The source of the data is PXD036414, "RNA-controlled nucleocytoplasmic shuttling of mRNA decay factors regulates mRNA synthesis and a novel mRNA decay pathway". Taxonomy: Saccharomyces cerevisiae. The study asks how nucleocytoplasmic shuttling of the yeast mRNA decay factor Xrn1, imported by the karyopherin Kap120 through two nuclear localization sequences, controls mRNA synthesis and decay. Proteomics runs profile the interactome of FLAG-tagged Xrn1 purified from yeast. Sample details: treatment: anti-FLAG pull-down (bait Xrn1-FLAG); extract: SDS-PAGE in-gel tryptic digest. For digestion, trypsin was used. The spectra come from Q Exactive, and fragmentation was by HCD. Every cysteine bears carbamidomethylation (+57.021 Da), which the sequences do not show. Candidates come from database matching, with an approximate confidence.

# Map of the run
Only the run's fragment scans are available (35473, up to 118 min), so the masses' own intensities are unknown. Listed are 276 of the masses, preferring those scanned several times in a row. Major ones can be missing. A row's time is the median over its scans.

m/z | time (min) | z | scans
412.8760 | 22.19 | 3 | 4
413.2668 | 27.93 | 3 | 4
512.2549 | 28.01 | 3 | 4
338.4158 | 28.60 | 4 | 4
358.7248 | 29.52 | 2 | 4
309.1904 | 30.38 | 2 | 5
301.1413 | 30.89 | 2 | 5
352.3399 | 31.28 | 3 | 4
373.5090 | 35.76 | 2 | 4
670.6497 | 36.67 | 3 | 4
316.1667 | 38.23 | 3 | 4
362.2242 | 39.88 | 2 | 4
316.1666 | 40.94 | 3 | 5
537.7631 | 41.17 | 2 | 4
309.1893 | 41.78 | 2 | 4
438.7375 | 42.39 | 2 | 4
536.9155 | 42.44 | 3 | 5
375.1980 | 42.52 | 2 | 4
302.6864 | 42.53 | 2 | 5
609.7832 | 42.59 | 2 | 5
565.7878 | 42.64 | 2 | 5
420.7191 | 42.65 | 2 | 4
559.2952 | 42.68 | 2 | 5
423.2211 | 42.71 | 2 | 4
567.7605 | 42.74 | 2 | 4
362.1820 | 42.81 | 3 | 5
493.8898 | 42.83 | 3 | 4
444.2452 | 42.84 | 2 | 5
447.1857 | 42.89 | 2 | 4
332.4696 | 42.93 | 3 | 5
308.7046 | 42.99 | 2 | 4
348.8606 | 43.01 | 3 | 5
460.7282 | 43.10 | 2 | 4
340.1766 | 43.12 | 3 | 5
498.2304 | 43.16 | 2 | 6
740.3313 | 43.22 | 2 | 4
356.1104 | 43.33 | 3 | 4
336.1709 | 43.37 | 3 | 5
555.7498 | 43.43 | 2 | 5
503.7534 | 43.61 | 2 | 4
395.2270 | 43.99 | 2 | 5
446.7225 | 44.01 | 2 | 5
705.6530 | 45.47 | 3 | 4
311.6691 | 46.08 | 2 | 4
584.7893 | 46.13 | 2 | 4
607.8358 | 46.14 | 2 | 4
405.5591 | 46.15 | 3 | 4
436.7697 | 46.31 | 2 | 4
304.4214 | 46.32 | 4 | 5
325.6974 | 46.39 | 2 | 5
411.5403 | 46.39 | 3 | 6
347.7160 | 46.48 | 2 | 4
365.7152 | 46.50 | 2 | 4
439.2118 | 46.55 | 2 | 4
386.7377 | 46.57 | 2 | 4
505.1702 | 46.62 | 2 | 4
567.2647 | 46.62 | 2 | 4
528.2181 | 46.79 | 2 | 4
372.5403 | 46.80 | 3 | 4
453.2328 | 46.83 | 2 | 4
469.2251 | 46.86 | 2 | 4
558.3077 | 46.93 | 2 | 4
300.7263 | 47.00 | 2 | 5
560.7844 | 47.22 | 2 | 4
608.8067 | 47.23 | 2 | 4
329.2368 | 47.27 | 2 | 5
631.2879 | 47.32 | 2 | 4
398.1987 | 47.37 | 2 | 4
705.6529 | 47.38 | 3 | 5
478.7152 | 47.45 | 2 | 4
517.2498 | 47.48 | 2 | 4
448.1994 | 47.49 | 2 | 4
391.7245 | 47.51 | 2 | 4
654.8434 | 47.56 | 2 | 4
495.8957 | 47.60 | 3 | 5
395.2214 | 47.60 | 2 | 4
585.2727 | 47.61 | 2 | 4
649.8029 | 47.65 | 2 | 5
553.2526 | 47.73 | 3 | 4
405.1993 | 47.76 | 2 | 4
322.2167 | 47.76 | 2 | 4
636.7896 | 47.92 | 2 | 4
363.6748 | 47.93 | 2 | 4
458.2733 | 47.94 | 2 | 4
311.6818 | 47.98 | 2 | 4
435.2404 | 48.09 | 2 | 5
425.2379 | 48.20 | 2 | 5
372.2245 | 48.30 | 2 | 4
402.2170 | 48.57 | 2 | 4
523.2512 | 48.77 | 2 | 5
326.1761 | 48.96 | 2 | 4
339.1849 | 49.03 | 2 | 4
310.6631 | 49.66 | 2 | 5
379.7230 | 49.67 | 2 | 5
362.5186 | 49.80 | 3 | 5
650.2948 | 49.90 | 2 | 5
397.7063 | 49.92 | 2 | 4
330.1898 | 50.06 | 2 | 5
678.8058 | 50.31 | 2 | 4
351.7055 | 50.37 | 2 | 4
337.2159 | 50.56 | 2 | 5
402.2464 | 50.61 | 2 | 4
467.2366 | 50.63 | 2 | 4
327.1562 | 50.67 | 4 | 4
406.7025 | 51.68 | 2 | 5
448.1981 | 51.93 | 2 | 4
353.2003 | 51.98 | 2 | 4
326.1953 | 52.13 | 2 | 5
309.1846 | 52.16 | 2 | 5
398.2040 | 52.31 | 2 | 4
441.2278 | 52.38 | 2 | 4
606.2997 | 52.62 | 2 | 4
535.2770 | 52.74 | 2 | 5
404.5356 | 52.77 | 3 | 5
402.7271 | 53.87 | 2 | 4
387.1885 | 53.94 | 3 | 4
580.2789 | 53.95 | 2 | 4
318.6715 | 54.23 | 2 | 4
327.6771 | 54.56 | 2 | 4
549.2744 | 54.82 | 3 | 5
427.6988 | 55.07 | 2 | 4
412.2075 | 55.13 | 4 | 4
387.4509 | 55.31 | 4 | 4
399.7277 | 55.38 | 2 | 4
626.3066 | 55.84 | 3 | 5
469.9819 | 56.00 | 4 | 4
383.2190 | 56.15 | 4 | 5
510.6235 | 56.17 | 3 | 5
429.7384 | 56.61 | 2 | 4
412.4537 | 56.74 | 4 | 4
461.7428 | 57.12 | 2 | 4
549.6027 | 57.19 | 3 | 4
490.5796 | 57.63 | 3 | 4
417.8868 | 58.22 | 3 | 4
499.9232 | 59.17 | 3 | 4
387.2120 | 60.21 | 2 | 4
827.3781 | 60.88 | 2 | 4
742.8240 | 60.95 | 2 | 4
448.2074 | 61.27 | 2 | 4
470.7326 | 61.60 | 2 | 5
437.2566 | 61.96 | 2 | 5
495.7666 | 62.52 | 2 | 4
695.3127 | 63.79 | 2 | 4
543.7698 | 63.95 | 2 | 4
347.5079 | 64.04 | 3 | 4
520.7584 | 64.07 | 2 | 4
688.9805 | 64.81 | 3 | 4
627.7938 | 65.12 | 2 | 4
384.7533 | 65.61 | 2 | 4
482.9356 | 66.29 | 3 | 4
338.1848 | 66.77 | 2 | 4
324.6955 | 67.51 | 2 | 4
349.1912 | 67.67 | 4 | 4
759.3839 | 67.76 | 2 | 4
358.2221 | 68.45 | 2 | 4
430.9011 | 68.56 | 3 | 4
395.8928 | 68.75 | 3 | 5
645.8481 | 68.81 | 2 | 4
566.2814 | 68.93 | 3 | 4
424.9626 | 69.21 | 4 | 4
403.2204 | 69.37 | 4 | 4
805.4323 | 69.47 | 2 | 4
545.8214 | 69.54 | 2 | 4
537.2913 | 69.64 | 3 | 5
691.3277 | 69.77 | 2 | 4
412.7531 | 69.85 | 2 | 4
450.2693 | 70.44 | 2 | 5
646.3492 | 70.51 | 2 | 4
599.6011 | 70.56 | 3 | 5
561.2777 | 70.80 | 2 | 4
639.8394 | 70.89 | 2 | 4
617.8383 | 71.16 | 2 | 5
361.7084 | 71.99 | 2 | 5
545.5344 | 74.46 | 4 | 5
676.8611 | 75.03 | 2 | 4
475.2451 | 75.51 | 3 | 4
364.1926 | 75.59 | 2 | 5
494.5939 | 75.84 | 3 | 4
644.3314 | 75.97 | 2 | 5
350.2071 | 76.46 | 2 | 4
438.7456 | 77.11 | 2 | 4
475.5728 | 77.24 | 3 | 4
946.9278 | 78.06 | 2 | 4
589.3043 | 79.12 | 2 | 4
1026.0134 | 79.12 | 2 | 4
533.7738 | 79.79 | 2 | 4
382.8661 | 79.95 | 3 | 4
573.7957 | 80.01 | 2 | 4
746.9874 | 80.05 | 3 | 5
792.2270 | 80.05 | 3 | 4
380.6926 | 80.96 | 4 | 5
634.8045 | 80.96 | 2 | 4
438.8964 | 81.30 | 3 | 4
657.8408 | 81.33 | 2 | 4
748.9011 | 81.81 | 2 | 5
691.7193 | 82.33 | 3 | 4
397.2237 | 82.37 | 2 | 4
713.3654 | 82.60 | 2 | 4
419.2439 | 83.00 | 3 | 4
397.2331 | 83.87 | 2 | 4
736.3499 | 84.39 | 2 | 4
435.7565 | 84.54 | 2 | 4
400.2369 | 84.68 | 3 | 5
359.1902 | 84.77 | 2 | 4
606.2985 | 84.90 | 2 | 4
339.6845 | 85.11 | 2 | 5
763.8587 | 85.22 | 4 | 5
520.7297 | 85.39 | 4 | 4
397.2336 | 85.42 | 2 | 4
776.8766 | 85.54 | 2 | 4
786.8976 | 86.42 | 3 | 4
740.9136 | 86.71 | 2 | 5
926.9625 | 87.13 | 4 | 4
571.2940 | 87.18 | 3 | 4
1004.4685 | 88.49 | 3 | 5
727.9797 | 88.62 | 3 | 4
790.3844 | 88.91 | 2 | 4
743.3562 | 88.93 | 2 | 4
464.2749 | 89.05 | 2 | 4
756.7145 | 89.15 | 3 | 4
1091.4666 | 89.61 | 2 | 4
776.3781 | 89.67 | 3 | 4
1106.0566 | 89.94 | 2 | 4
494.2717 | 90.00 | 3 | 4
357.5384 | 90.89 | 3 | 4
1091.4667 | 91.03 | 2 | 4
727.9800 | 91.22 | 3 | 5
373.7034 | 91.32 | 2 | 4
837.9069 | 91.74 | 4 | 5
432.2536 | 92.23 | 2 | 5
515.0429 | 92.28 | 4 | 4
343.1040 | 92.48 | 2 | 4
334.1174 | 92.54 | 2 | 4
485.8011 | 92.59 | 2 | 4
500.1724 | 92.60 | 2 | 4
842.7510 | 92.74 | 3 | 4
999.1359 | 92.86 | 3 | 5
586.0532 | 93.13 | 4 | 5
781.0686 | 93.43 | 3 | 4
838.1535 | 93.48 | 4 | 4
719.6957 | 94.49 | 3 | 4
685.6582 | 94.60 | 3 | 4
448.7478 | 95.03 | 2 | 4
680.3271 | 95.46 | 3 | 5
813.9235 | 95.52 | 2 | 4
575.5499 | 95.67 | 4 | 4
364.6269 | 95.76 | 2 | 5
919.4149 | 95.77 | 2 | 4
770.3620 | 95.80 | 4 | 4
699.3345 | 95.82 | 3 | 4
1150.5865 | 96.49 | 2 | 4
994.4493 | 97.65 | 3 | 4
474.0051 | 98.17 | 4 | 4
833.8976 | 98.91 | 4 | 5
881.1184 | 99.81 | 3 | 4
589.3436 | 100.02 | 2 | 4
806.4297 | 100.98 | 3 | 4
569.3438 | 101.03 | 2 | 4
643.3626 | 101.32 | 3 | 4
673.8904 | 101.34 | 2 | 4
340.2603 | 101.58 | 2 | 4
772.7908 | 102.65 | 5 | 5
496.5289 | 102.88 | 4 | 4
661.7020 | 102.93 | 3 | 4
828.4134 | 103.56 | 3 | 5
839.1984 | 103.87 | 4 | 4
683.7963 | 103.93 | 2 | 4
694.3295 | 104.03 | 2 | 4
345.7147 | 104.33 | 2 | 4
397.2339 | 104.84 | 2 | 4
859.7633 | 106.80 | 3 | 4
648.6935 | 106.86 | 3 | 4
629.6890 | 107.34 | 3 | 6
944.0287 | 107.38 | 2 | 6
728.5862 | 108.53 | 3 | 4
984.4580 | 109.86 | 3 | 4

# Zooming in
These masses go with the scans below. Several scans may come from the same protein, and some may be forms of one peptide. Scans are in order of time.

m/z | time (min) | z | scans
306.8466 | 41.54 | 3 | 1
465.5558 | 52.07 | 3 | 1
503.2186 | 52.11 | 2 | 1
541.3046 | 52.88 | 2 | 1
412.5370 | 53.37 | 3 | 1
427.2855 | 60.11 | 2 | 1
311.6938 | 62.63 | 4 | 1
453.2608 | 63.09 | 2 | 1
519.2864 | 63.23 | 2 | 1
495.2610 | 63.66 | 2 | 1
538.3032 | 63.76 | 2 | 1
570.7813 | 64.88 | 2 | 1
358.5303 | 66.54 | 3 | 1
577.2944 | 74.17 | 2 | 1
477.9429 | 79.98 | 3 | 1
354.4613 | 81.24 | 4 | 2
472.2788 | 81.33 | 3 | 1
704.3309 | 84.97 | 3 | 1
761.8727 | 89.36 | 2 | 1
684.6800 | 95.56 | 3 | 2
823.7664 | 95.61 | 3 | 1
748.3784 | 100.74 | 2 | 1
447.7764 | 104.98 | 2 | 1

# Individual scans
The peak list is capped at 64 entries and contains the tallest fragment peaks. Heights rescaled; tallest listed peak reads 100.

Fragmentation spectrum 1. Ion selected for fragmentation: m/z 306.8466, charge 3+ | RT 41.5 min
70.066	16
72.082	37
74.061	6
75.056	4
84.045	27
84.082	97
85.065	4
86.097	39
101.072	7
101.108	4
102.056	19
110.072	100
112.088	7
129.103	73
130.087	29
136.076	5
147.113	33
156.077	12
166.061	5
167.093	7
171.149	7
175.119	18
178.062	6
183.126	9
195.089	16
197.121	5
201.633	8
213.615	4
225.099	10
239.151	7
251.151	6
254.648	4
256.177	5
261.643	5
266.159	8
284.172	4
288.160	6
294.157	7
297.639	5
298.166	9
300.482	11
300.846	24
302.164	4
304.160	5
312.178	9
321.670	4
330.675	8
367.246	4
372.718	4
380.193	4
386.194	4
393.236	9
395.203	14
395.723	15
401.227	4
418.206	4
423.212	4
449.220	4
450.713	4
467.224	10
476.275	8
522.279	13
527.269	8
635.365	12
Call: VRHEIHK, 98%
Source protein: U3 small nucleolar RNA-associated protein 15 (UTP15, Q04305)
Fragment matches:
72.082  immonium V
74.061  y1++
84.045  immonium E-H2O
84.082  immonium K-NH3
86.097  immonium L/I
101.108  immonium K
102.056  immonium E
110.072  immonium H
112.088  immonium R-NH3
129.103  y1-H2O
130.087  y1-NH3
147.113  y1
197.121  b3++
239.151  b2-NH3
254.648  y4-H2O++
256.177  b2
261.643  b4++
266.159  y2-H2O
284.172  y2
300.846  parent-H2O+++
380.193  int. HEI
393.236  b3
401.227  y6-H2O++
423.212  int. RHE
522.279  b4
635.365  b5

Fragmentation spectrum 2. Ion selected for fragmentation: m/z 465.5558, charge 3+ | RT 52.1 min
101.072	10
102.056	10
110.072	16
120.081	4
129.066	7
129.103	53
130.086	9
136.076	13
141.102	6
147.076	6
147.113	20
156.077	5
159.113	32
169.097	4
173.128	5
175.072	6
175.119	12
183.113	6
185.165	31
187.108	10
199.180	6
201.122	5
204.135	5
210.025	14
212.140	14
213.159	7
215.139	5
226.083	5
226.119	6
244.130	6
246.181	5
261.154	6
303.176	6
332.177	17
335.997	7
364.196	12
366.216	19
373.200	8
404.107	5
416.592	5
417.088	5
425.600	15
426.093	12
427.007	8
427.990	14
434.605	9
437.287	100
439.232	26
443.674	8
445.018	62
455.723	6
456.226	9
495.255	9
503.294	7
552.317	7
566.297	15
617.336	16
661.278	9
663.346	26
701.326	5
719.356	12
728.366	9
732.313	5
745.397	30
Call: SSDKENAPASFNK, 99%
Source protein: U3 small nucleolar RNA-associated protein 15 (UTP15, Q04305)
Fragment matches:
102.056  immonium E
120.081  immonium F
129.103  y1-H2O
130.086  y1-NH3
147.076  a2
147.113  y1
175.072  b2
244.130  y2-NH3
261.154  y2
332.177  y6++
495.255  y4
566.297  y5
661.278  b6
663.346  y6
732.313  b7

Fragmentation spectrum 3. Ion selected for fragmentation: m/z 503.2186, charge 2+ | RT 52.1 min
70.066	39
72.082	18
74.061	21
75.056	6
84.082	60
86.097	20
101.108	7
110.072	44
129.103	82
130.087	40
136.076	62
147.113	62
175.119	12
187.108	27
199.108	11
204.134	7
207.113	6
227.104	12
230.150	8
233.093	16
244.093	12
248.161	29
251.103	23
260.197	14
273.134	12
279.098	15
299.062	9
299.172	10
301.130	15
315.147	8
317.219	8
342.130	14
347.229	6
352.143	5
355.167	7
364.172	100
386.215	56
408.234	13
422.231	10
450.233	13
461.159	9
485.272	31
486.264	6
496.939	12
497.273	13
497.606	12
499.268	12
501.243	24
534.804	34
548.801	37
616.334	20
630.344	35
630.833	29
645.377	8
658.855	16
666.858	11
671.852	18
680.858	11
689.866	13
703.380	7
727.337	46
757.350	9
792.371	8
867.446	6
Call: YDPEDPNR, 90%
Source protein: Nucleolar GTP-binding protein 1 (NOG1, Q02892)
Fragment matches:
70.066  immonium P
136.076  immonium Y
175.119  y1
251.103  a2
279.098  b2
342.130  int. DPE
355.167  y6-H2O++
364.172  y6++
386.215  y3
501.243  y4
727.337  y6

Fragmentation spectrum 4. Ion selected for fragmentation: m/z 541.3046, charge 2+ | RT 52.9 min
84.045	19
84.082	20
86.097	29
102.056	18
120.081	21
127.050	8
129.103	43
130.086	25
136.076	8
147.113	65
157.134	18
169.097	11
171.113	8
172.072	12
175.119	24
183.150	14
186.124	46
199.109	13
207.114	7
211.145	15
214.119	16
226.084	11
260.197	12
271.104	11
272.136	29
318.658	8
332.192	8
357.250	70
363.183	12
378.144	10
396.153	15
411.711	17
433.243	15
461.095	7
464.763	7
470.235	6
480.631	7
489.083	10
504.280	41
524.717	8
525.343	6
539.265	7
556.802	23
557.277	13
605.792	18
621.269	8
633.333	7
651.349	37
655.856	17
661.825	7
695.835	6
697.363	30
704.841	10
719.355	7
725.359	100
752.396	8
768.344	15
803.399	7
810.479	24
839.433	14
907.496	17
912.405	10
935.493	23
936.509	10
Call: RDPTSPAPLK, 99%
Source protein: U3 small nucleolar RNA-associated protein 12 (DIP2, Q12220)
Fragment matches:
84.082  immonium K-NH3
86.097  immonium L/I
129.103  y1-H2O
130.086  y1-NH3
147.113  y1
260.197  y2
272.136  b2
318.658  b6-H2O++
357.250  y3
363.183  b7++
411.711  b8++
470.235  b4
525.343  y5
539.265  b5-H2O
557.277  b5
697.363  a7
725.359  b7
810.479  y8
907.496  y9-H2O
935.493  b9
Likely co-fragmented peptide: ENSTFATGGAK, charge 2, m/z 541.76; its peaks: y4 332.192, y5 433.243, y6 504.280, y7 651.349, y8 752.396, y9 839.433

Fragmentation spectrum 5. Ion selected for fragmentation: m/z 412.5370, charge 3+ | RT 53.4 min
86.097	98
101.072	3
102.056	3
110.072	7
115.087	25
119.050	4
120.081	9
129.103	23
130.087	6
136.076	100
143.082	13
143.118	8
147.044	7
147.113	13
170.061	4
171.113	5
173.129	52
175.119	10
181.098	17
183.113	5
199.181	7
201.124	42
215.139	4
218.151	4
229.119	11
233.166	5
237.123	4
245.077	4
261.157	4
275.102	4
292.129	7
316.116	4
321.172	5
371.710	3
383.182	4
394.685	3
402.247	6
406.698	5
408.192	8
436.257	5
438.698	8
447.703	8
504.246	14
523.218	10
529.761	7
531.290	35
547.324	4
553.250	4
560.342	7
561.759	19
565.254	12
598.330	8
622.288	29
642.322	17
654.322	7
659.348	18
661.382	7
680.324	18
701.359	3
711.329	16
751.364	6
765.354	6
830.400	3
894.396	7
Call: LDIENDKM[Oxidation]GGK, 98%
Source protein: U3 small nucleolar RNA-associated protein 12 (DIP2, Q12220)
Fragment matches:
86.097  immonium L/I
102.056  immonium E
129.103  y1-H2O
130.087  y1-NH3
147.113  y1
201.124  a2
229.119  b2
261.157  y3
383.182  y7++
408.192  y4
438.698  y8-H2O++
447.703  y8++
504.246  y9++
529.761  y10-CH4SO++
553.250  y10-NH3++
561.759  y10++
701.359  y7-CH4SO
765.354  y7
830.400  y8-CH4SO
894.396  y8

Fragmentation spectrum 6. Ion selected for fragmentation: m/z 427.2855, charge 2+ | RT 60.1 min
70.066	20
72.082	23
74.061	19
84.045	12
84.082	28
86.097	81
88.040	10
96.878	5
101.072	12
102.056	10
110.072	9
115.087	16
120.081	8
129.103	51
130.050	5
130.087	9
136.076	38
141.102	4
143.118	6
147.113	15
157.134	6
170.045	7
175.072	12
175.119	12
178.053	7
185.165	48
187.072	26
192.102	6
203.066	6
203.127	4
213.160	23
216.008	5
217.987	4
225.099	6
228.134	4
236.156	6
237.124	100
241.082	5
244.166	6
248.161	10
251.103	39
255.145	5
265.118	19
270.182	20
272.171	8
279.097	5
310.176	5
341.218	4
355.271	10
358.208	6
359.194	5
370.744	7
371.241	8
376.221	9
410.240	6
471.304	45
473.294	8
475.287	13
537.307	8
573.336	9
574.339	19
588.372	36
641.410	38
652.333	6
Call: LVGIPAKR, 90%
Source protein: Import motor subunit, mitochondrial (SSC1, P0CS90)
Fragment matches:
70.066  immonium P
72.082  immonium V
84.082  immonium K-NH3
86.097  immonium L/I
175.119  y1
185.165  a2
213.160  b2
236.156  y4++
270.182  b3
370.744  y7++
471.304  y4
641.410  y6

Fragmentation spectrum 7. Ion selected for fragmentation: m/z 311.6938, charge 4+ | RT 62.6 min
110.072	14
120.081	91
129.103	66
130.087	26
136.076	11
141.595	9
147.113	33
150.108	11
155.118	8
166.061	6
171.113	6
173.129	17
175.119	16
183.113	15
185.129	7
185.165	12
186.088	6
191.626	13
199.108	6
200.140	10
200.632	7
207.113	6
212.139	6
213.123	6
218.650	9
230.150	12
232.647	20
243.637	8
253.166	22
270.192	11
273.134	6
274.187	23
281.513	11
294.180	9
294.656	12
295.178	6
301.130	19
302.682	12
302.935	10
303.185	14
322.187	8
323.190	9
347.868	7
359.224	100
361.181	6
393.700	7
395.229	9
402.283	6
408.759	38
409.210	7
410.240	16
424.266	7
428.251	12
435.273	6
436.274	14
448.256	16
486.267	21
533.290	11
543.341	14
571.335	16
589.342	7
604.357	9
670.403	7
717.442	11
Call: KTPTVIRPGFK, 99%
Source protein: Nucleolar GTP-binding protein 1 (NOG1, Q02892)
Fragment matches:
120.081  immonium F
129.103  y1-H2O
130.087  y1-NH3
147.113  y1
171.113  int. TP-CO
199.108  int. TP
212.139  b2-H2O
213.123  b2-NH3
230.150  b2
270.192  int. IR
294.180  y2
302.682  y5++
359.224  y6++
408.759  y7++
410.240  b4-H2O
424.266  int. IRPG
428.251  b4
448.256  y4
604.357  y5
717.442  y6

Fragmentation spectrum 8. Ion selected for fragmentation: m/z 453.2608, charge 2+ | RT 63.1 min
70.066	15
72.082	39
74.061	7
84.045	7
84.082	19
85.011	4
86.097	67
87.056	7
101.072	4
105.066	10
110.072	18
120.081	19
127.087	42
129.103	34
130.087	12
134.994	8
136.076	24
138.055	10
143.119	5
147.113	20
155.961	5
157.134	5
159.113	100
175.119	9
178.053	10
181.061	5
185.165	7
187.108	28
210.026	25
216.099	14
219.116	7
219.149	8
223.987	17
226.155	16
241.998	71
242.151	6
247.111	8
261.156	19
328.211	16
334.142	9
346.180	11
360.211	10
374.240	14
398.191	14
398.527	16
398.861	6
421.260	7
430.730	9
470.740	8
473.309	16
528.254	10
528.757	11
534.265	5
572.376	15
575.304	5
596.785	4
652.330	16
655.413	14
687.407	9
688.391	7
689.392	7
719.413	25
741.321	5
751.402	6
Call: SVM[Oxidation]VVINK, 99%
Source protein: Nucleolar GTP-binding protein 1 (NOG1, Q02892)
Fragment matches:
72.082  immonium V
84.082  immonium K-NH3
86.097  immonium L/I
87.056  immonium N
129.103  y1-H2O
130.087  y1-NH3
147.113  y1
159.113  a2
187.108  b2
261.156  y2
328.211  y6-CH4SO++
334.142  b3
346.180  int. VM[Oxidation]V
360.211  y6++
374.240  y3
421.260  parent-CH4SO++
473.309  y4
572.376  y5
655.413  y6-CH4SO
719.413  y6

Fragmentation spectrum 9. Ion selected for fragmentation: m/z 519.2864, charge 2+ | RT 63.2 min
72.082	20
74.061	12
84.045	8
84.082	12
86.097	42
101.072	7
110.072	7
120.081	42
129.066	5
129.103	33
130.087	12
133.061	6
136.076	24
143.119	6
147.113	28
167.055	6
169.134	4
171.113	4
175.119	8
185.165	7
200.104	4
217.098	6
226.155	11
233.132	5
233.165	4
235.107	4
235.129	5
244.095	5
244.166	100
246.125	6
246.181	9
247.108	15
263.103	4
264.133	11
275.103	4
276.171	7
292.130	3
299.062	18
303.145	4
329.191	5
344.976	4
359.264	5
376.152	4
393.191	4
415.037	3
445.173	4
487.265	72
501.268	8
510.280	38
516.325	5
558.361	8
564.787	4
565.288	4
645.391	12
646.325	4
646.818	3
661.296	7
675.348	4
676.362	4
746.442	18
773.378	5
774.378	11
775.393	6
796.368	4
Call: QYTSAQLVK, 99%
Source protein: U3 small nucleolar RNA-associated protein 15 (UTP15, Q04305)
Fragment matches:
72.082  immonium V
74.061  immonium T
84.045  immonium Q-NH3
84.082  immonium K-NH3
86.097  immonium L/I
101.072  a1
129.103  y1-H2O
130.087  y1-NH3
136.076  immonium Y
147.113  y1
200.104  int. AQ
244.166  y4++
246.181  y2
264.133  a2
275.103  b2-NH3
292.130  b2
359.264  y3
376.152  b3-NH3
510.280  parent-H2O++
558.361  y5
645.391  y6
661.296  b6-H2O
746.442  y7
774.378  b7-H2O

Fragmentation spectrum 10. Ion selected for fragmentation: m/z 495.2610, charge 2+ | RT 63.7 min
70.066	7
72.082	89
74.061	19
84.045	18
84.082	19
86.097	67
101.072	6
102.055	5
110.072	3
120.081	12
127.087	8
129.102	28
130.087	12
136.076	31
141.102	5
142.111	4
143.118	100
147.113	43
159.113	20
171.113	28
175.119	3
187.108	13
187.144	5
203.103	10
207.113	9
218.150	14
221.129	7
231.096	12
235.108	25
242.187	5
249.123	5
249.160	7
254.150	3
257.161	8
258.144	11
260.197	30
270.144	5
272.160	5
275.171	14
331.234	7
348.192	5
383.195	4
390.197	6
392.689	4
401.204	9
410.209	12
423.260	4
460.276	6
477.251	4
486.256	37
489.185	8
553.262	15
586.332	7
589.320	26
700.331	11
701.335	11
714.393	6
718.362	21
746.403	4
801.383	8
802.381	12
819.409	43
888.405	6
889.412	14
Call: GLTEEEIAK, 99%
Source protein: U3 small nucleolar RNA-associated protein 12 (DIP2, Q12220)
Fragment matches:
74.061  immonium T
84.045  immonium E-H2O
84.082  immonium K-NH3
86.097  immonium L/I
102.055  immonium E
129.102  y1-H2O
130.087  y1-NH3
143.118  a2
147.113  y1
171.113  b2
203.103  int. TE-CO
218.150  y2
231.096  int. TE
254.150  b3-H2O
272.160  b3
331.234  y3
383.195  b4-H2O
401.204  b4
410.209  y7++
460.276  y4
486.256  parent-H2O++
489.185  int. TEEE
589.320  y5
701.335  y6-NH3
718.362  y6
802.381  y7-NH3
819.409  y7
Likely co-fragmented peptide: VSTFYDQK, charge 2, m/z 494.24; its peaks: b2 187.108, y2 275.171, y3 390.197, y4 553.262, y5 700.331, y6 801.383, y7 888.405

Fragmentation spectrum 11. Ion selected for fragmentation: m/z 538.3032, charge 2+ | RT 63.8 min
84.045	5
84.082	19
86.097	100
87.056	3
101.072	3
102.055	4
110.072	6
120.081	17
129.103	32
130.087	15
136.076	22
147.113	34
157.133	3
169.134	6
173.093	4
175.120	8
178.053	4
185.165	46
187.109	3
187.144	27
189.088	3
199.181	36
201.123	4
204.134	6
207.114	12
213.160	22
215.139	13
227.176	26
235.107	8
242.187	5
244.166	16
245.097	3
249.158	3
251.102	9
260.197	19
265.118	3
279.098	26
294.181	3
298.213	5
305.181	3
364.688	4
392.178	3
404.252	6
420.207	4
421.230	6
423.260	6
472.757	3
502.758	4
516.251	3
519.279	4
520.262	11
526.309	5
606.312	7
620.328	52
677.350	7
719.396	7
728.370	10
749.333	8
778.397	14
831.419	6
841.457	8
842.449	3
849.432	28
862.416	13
Call: LLATASN[Deamidated]GSLK, 99%
Source protein: U3 small nucleolar RNA-associated protein 12 (DIP2, Q12220)
Fragment matches:
84.082  immonium K-NH3
86.097  immonium L/I
129.103  y1-H2O
130.087  y1-NH3
147.113  y1
199.181  a2
227.176  b2
242.187  y2-H2O
260.197  y2
298.213  b3
404.252  y4
472.757  y10-H2O++
519.279  y5
606.312  y6
677.350  y7
778.397  y8
831.419  y9-H2O
849.432  y9

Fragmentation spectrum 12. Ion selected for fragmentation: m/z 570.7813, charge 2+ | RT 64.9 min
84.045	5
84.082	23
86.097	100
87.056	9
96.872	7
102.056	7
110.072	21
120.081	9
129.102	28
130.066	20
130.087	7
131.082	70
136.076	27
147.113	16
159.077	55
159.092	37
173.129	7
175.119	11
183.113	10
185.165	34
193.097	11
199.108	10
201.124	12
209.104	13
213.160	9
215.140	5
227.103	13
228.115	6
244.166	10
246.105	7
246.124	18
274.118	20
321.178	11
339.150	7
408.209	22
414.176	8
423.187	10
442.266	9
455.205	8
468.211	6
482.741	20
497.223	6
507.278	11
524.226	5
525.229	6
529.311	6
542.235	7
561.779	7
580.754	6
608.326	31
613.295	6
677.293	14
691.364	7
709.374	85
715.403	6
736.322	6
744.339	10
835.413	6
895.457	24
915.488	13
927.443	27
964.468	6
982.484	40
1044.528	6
Call: SASWTTVSSSK, 99%
Source protein: U3 small nucleolar RNA-associated protein 12 (DIP2, Q12220)
Fragment matches:
84.082  immonium K-NH3
129.102  y1-H2O
130.087  y1-NH3
131.082  a2
147.113  y1
159.077  b2
159.092  immonium W
173.129  int. TV-CO
183.113  int. TV-H2O
201.124  int. TV
246.124  int. SW-CO
274.118  int. SW
321.178  y3
408.209  y4
414.176  b4-H2O
482.741  y9-H2O++
507.278  y5
561.779  parent-H2O++
608.326  y6
691.364  y7-H2O
709.374  y7
895.457  y8
964.468  y9-H2O
982.484  y9

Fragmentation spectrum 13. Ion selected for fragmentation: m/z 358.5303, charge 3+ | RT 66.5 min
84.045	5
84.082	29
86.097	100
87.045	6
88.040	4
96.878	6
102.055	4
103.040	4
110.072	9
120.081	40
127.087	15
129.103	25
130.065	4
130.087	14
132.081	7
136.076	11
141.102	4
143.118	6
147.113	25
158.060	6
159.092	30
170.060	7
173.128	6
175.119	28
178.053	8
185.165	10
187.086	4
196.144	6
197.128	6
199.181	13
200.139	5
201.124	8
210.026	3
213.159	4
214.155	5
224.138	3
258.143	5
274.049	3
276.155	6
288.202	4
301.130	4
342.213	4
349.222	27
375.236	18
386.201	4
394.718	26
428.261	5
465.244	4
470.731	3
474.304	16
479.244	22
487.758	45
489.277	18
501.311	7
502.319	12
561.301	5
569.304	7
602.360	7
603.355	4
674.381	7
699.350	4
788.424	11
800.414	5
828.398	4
Call: VWNIREEK, 99%
Source protein: Coronin-like protein (CRN1, Q06440)
Fragment matches:
84.045  immonium E-H2O
84.082  immonium K-NH3
86.097  immonium L/I
102.055  immonium E
129.103  y1-H2O
130.087  y1-NH3
147.113  y1
159.092  immonium W
258.143  y2-H2O
276.155  y2
386.201  y6-NH3++
394.718  y6++
479.244  y7-NH3++
487.758  y7++
561.301  y4
674.381  y5
788.424  y6

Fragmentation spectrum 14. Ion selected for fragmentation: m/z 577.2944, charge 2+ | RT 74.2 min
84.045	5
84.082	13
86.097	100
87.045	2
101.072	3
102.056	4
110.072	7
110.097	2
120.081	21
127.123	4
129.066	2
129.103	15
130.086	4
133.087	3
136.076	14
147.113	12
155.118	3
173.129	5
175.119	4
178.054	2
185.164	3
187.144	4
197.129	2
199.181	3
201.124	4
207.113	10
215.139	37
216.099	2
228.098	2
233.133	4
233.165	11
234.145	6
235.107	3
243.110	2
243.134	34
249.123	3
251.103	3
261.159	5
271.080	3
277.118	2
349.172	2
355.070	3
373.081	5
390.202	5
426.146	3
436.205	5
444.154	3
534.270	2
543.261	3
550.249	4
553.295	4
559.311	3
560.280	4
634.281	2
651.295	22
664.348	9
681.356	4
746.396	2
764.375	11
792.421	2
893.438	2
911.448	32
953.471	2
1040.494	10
Call: IEFITNSSDK, 90%
Source protein: U3 small nucleolar RNA-associated protein 12 (DIP2, Q12220)
Fragment matches:
84.045  immonium E-H2O
84.082  immonium K-NH3
86.097  immonium L/I
102.056  immonium E
120.081  immonium F
129.103  y1-H2O
130.086  y1-NH3
147.113  y1
215.139  a2
216.099  int. TN
233.165  int. FI-CO
243.134  b2
249.123  int. EF-CO
261.159  int. FI
277.118  int. EF
349.172  y3
390.202  b3
436.205  y4
550.249  y5
651.295  y6
764.375  y7
893.438  y8-H2O
911.448  y8
1040.494  y9

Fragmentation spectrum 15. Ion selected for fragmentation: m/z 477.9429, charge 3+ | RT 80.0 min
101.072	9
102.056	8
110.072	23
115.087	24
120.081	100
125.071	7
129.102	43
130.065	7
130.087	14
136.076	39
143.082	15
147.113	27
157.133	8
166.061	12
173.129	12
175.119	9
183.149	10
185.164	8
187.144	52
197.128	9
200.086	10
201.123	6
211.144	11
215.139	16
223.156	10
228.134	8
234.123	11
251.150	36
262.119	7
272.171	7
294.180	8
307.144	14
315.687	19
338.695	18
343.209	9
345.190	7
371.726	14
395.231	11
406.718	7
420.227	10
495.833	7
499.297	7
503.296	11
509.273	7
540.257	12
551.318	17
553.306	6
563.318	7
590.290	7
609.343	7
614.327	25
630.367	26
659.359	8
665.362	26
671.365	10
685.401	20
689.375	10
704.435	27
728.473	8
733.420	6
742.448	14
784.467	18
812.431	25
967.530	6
Call: TLLHSHLPLICK, 99%
Source protein: U3 small nucleolar RNA-associated protein 12 (DIP2, Q12220)
Fragment matches:
110.072  immonium H
129.102  y1-H2O
130.087  y1-NH3
147.113  y1
187.144  a2
197.128  b2-H2O
215.139  b2
307.144  y2
315.687  y5++
345.190  b6++
420.227  y3
609.343  y10++
630.367  y5
671.365  b6-H2O
689.375  b6
967.530  y8

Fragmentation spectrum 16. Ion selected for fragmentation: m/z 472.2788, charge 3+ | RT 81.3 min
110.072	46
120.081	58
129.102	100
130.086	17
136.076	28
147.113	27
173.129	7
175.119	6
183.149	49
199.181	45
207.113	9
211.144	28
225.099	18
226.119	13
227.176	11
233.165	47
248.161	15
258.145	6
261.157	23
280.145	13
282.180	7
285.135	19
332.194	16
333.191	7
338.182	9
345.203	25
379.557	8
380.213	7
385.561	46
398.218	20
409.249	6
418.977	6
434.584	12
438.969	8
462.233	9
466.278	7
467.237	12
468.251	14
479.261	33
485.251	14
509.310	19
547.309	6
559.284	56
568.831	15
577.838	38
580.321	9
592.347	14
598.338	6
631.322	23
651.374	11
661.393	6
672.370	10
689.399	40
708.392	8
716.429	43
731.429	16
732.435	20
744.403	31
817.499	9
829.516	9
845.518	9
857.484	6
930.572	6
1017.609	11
Call: LFHSIKPLFANK, 99%
Source protein: Nucleolar GTP-binding protein 1 (NOG1, Q02892)
Fragment matches:
110.072  immonium H
120.081  immonium F
129.102  y1-H2O
130.086  y1-NH3
147.113  y1
183.149  int. PL-CO
211.144  int. PL
225.099  int. HS
233.165  a2
261.157  b2
285.135  int. FH
332.194  y3
338.182  int. HSI
345.203  y6++
380.213  b3-H2O
385.561  y10+++
398.218  b3
409.249  y7++
434.584  y11+++
462.233  y4-NH3
466.278  parent-H2O+++
467.237  b4-H2O
479.261  y4
485.251  b4
509.310  y9++
568.831  b10-H2O++
577.838  b10++
580.321  b5-H2O
592.347  y5
598.338  b5
651.374  y11++
672.370  y6-NH3
689.399  y6
817.499  y7
930.572  y8
1017.609  y9

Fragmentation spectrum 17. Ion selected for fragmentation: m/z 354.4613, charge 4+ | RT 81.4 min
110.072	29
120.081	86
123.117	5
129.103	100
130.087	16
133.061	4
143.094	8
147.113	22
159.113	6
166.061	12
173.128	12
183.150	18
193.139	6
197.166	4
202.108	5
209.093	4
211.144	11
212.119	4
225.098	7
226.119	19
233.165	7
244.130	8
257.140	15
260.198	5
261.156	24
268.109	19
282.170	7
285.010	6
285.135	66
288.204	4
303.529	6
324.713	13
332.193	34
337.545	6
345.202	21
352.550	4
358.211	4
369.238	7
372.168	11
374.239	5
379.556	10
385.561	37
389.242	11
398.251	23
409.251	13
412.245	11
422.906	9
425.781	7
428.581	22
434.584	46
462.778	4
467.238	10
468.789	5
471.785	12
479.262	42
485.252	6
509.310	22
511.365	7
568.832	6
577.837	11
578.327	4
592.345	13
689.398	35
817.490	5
Same neutral mass as scan 16, in a different charge state and at about the same time. Recurring here: scan 16's y4, y5, y6, y6++, y7, y7++, y9++ and y11+++.
Call: LFHSIKPLFANK, 99%
Source protein: Nucleolar GTP-binding protein 1 (NOG1, Q02892)
Fragment matches:
110.072  immonium H
120.081  immonium F
129.103  y1-H2O
130.087  y1-NH3
147.113  y1
183.150  int. PL-CO
211.144  int. PL
225.098  int. HS
233.165  a2
244.130  y2-NH3
257.140  int. FH-CO
261.156  b2
285.135  int. FH
332.193  y3
345.202  y6++
358.211  int. PLF
372.168  int. FHS
385.561  b10+++
409.251  y7++
412.245  b7++
434.584  y11+++
467.238  b4-H2O
468.789  b8++
479.262  y4
485.252  b4
509.310  y9++
568.832  b10-H2O++
577.837  b10++
592.345  y5
689.398  y6
817.490  y7

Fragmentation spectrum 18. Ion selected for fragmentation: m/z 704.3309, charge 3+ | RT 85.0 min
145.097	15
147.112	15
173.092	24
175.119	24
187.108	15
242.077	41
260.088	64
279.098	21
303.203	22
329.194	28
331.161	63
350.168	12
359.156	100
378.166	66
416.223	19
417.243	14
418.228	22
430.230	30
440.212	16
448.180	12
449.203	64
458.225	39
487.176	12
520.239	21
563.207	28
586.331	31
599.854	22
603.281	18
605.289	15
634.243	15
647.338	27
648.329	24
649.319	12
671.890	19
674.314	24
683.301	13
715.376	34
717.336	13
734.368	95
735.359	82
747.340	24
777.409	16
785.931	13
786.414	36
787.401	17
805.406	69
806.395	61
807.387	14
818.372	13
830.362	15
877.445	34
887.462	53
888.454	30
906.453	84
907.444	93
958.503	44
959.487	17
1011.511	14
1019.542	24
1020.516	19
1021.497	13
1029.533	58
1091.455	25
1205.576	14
Call: GSDVVFGDQ[Deamidated]DALTASTENGVK, 30%; alternatively GSDVVFGDQDALTASTEN[Deamidated]GVK, 15%; alternatively GSDVVFGDQDALTASTENGVK with an M+1 precursor, 5%
Source protein: Nucleolar GTP-binding protein 1 (NOG1, Q02892), if the peptide is right
Fragment matches under the best match:
147.112  y1
242.077  b3-H2O
260.088  b3
303.203  y3
331.161  a4
359.156  b4
417.243  y4
430.230  a5
440.212  b5-H2O
458.225  b5
605.289  b6
647.338  y6
717.336  y7-NH3
734.368  y7
787.401  y8-H2O
805.406  y8
818.372  y16-H2O++
906.453  y9
1019.542  y10

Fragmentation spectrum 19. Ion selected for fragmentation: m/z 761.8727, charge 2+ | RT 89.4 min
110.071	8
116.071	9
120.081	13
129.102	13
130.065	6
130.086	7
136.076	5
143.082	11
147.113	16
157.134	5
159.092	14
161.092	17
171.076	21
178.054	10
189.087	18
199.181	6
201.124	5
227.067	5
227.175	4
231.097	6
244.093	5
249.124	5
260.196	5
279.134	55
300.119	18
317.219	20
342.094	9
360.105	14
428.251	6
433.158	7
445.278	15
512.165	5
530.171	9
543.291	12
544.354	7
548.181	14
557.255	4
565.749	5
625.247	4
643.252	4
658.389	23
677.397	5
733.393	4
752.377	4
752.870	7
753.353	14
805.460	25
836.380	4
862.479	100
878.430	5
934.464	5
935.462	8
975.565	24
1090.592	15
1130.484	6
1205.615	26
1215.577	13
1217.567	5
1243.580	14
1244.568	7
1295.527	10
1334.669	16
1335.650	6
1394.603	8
Call: STEDDLGFNVQGLK, 99%
Source protein: U3 small nucleolar RNA-associated protein 12 (DIP2, Q12220)
Fragment matches:
120.081  immonium F
129.102  y1-H2O
130.086  y1-NH3
147.113  y1
161.092  a2
171.076  b2-H2O
189.087  b2
231.097  int. TE
260.196  y2
300.119  b3-H2O
317.219  y3
342.094  int. EDD-H2O
360.105  int. EDD
428.251  y4-NH3
433.158  b4
445.278  y4
530.171  b5-H2O
548.181  b5
643.252  b6-H2O
658.389  y6
752.870  parent-H2O++
805.460  y7
862.479  y8
975.565  y9
1090.592  y10
1205.615  y11
1334.669  y12

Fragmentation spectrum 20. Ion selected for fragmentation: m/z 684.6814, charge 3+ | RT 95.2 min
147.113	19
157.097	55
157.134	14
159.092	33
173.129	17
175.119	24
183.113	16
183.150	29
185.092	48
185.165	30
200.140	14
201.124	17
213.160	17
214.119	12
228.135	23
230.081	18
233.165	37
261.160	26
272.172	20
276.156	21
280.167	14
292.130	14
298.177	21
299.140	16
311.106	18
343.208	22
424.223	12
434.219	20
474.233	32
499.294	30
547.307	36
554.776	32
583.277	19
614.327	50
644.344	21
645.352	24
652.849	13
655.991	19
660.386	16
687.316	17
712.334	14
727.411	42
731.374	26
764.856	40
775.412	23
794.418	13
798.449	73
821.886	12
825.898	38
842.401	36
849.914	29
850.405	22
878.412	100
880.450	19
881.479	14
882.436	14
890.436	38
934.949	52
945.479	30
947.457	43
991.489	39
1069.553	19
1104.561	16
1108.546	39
Call: LHHDTTLELTDDILCVR with an M+1 precursor, 99%
Source protein: U3 small nucleolar RNA-associated protein 12 (DIP2, Q12220)
Fragment matches:
175.119  y1
434.219  y3
474.233  b8++
547.307  y4
660.386  y5
687.316  b6-H2O
775.412  y6
890.436  y7
947.457  b8
991.489  y8

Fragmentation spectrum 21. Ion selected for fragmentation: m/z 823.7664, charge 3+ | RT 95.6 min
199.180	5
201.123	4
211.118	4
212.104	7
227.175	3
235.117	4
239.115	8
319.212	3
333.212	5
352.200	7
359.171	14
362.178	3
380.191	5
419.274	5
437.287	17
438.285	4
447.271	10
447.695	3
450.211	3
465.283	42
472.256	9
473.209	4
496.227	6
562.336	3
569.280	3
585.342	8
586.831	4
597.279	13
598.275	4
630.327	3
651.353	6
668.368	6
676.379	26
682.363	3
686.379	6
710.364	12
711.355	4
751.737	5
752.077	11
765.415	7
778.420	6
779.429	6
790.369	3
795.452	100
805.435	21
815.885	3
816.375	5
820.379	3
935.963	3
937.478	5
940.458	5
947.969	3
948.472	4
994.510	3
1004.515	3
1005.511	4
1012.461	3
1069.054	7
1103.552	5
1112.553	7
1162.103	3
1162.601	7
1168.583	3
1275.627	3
Call: TDIIRPEDLDEERAQLLESVK, 90%
Source protein: Nucleolar GTP-binding protein 1 (NOG1, Q02892)
Fragment matches:
333.212  y3
586.831  y10++
651.353  y11++
751.737  y19+++
752.077  y19+++ 13C
765.415  y13++
935.963  y16++
940.458  b8
947.969  b16++
948.472  b16++ 13C
1004.515  b17++
1005.511  y17-NH3++
1069.054  b18++
1103.552  b19-H2O++
1112.553  b19++
1162.103  b20++
1162.601  b20++ 13C
1168.583  b10

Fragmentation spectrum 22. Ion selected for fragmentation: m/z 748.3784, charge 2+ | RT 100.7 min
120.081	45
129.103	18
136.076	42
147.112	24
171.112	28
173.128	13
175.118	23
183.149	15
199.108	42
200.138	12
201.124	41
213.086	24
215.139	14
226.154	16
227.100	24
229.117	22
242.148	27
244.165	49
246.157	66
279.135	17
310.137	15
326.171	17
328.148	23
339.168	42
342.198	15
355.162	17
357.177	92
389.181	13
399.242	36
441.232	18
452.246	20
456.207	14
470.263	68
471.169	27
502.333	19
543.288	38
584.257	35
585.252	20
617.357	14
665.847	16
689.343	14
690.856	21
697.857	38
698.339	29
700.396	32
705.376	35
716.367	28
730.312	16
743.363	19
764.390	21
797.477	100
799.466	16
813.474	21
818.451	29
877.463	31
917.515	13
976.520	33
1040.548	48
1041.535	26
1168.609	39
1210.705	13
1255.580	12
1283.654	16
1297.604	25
Call: TPEQYIM[Oxidation]DTLLR, 99%
Source protein: U3 small nucleolar RNA-associated protein 12 (DIP2, Q12220)
Fragment matches:
136.076  immonium Y
171.112  a2
175.118  y1
199.108  b2
310.137  b3-H2O
328.148  b3
355.162  int. PEQ
456.207  b4
502.333  y4
617.357  y5
665.847  y11-CH4SO++
689.343  y11-NH3++
697.857  y11++
700.396  y6-CH4SO
764.390  y6
813.474  y7-CH4SO
1040.548  y8
1168.609  y9

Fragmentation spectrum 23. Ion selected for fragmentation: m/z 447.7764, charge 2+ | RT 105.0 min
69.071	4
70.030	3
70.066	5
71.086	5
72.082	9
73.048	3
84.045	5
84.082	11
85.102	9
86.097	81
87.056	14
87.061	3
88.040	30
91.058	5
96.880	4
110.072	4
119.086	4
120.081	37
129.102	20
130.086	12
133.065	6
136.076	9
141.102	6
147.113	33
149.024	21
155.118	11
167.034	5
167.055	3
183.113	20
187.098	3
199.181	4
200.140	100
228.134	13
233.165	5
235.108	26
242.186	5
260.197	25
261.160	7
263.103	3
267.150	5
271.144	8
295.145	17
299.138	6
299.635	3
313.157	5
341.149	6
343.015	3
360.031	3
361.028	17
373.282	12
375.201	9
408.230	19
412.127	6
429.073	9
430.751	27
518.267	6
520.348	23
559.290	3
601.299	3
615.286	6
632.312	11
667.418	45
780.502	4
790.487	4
Call: NLFFIIK, 99%
Source protein: U3 small nucleolar RNA-associated protein 12 (DIP2, Q12220)
Fragment matches:
84.082  immonium K-NH3
86.097  immonium L/I
87.056  a1
120.081  immonium F
129.102  y1-H2O
130.086  y1-NH3
147.113  y1
200.140  a2
228.134  b2
233.165  int. LF-CO
242.186  y2-H2O
260.197  y2
261.160  int. LF
267.150  int. FF-CO
295.145  int. FF
373.282  y3
375.201  b3
408.230  int. LFF
520.348  y4
667.418  y5
780.502  y6

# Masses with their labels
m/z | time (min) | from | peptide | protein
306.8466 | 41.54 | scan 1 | VRHEIHK | UTP15
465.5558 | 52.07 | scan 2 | SSDKENAPASFNK | UTP15
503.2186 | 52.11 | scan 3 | YDPEDPNR | NOG1
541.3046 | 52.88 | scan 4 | RDPTSPAPLK | DIP2
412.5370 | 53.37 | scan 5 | LDIENDKM[Oxidation]GGK | DIP2
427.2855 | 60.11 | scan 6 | LVGIPAKR | SSC1
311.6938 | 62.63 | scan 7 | KTPTVIRPGFK | NOG1
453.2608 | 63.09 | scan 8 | SVM[Oxidation]VVINK | NOG1
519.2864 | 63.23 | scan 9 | QYTSAQLVK | UTP15
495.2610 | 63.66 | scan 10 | GLTEEEIAK | DIP2
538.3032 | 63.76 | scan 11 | LLATASN[Deamidated]GSLK | DIP2
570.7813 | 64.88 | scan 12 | SASWTTVSSSK | DIP2
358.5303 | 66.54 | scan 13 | VWNIREEK | CRN1
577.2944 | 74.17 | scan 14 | IEFITNSSDK | DIP2
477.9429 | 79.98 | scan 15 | TLLHSHLPLICK | DIP2
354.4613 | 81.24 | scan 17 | LFHSIKPLFANK | NOG1
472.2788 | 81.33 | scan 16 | LFHSIKPLFANK | NOG1
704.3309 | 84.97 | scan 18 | GSDVVFGDQ[Deamidated]DALTASTENGVK (only a guess) | NOG1, if the peptide is right
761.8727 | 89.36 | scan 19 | STEDDLGFNVQGLK | DIP2
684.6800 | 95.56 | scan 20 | LHHDTTLELTDDILCVR with an M+1 precursor | DIP2
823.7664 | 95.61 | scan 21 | TDIIRPEDLDEERAQLLESVK | NOG1
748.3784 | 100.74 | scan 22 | TPEQYIM[Oxidation]DTLLR | DIP2
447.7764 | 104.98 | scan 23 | NLFFIIK | DIP2

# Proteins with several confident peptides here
- Scans 1, 2 and 9: 3 peptides of U3 small nucleolar RNA-associated protein 15 (UTP15, Q04305). These scans cover residues 29-37, 338-350 and 491-497 of its 513 residues.
- Scans 3, 7, 8, 16, 17 and 21: 5 peptides of Nucleolar GTP-binding protein 1 (NOG1, Q02892). These scans cover residues 28-38, 270-310 and 388-395 of its 647 residues. Scan 18 may belong here too.
- Scans 4, 5, 10, 11, 12, 14, 15, 19, 20, 22 and 23: 11 peptides of U3 small nucleolar RNA-associated protein 12 (DIP2, Q12220). These scans cover residues 231-241, 259-268, 307-315, 340-350, 372-381, 405-415, 522-538, 800-811, 844-862 and 893-906 of its 943 residues.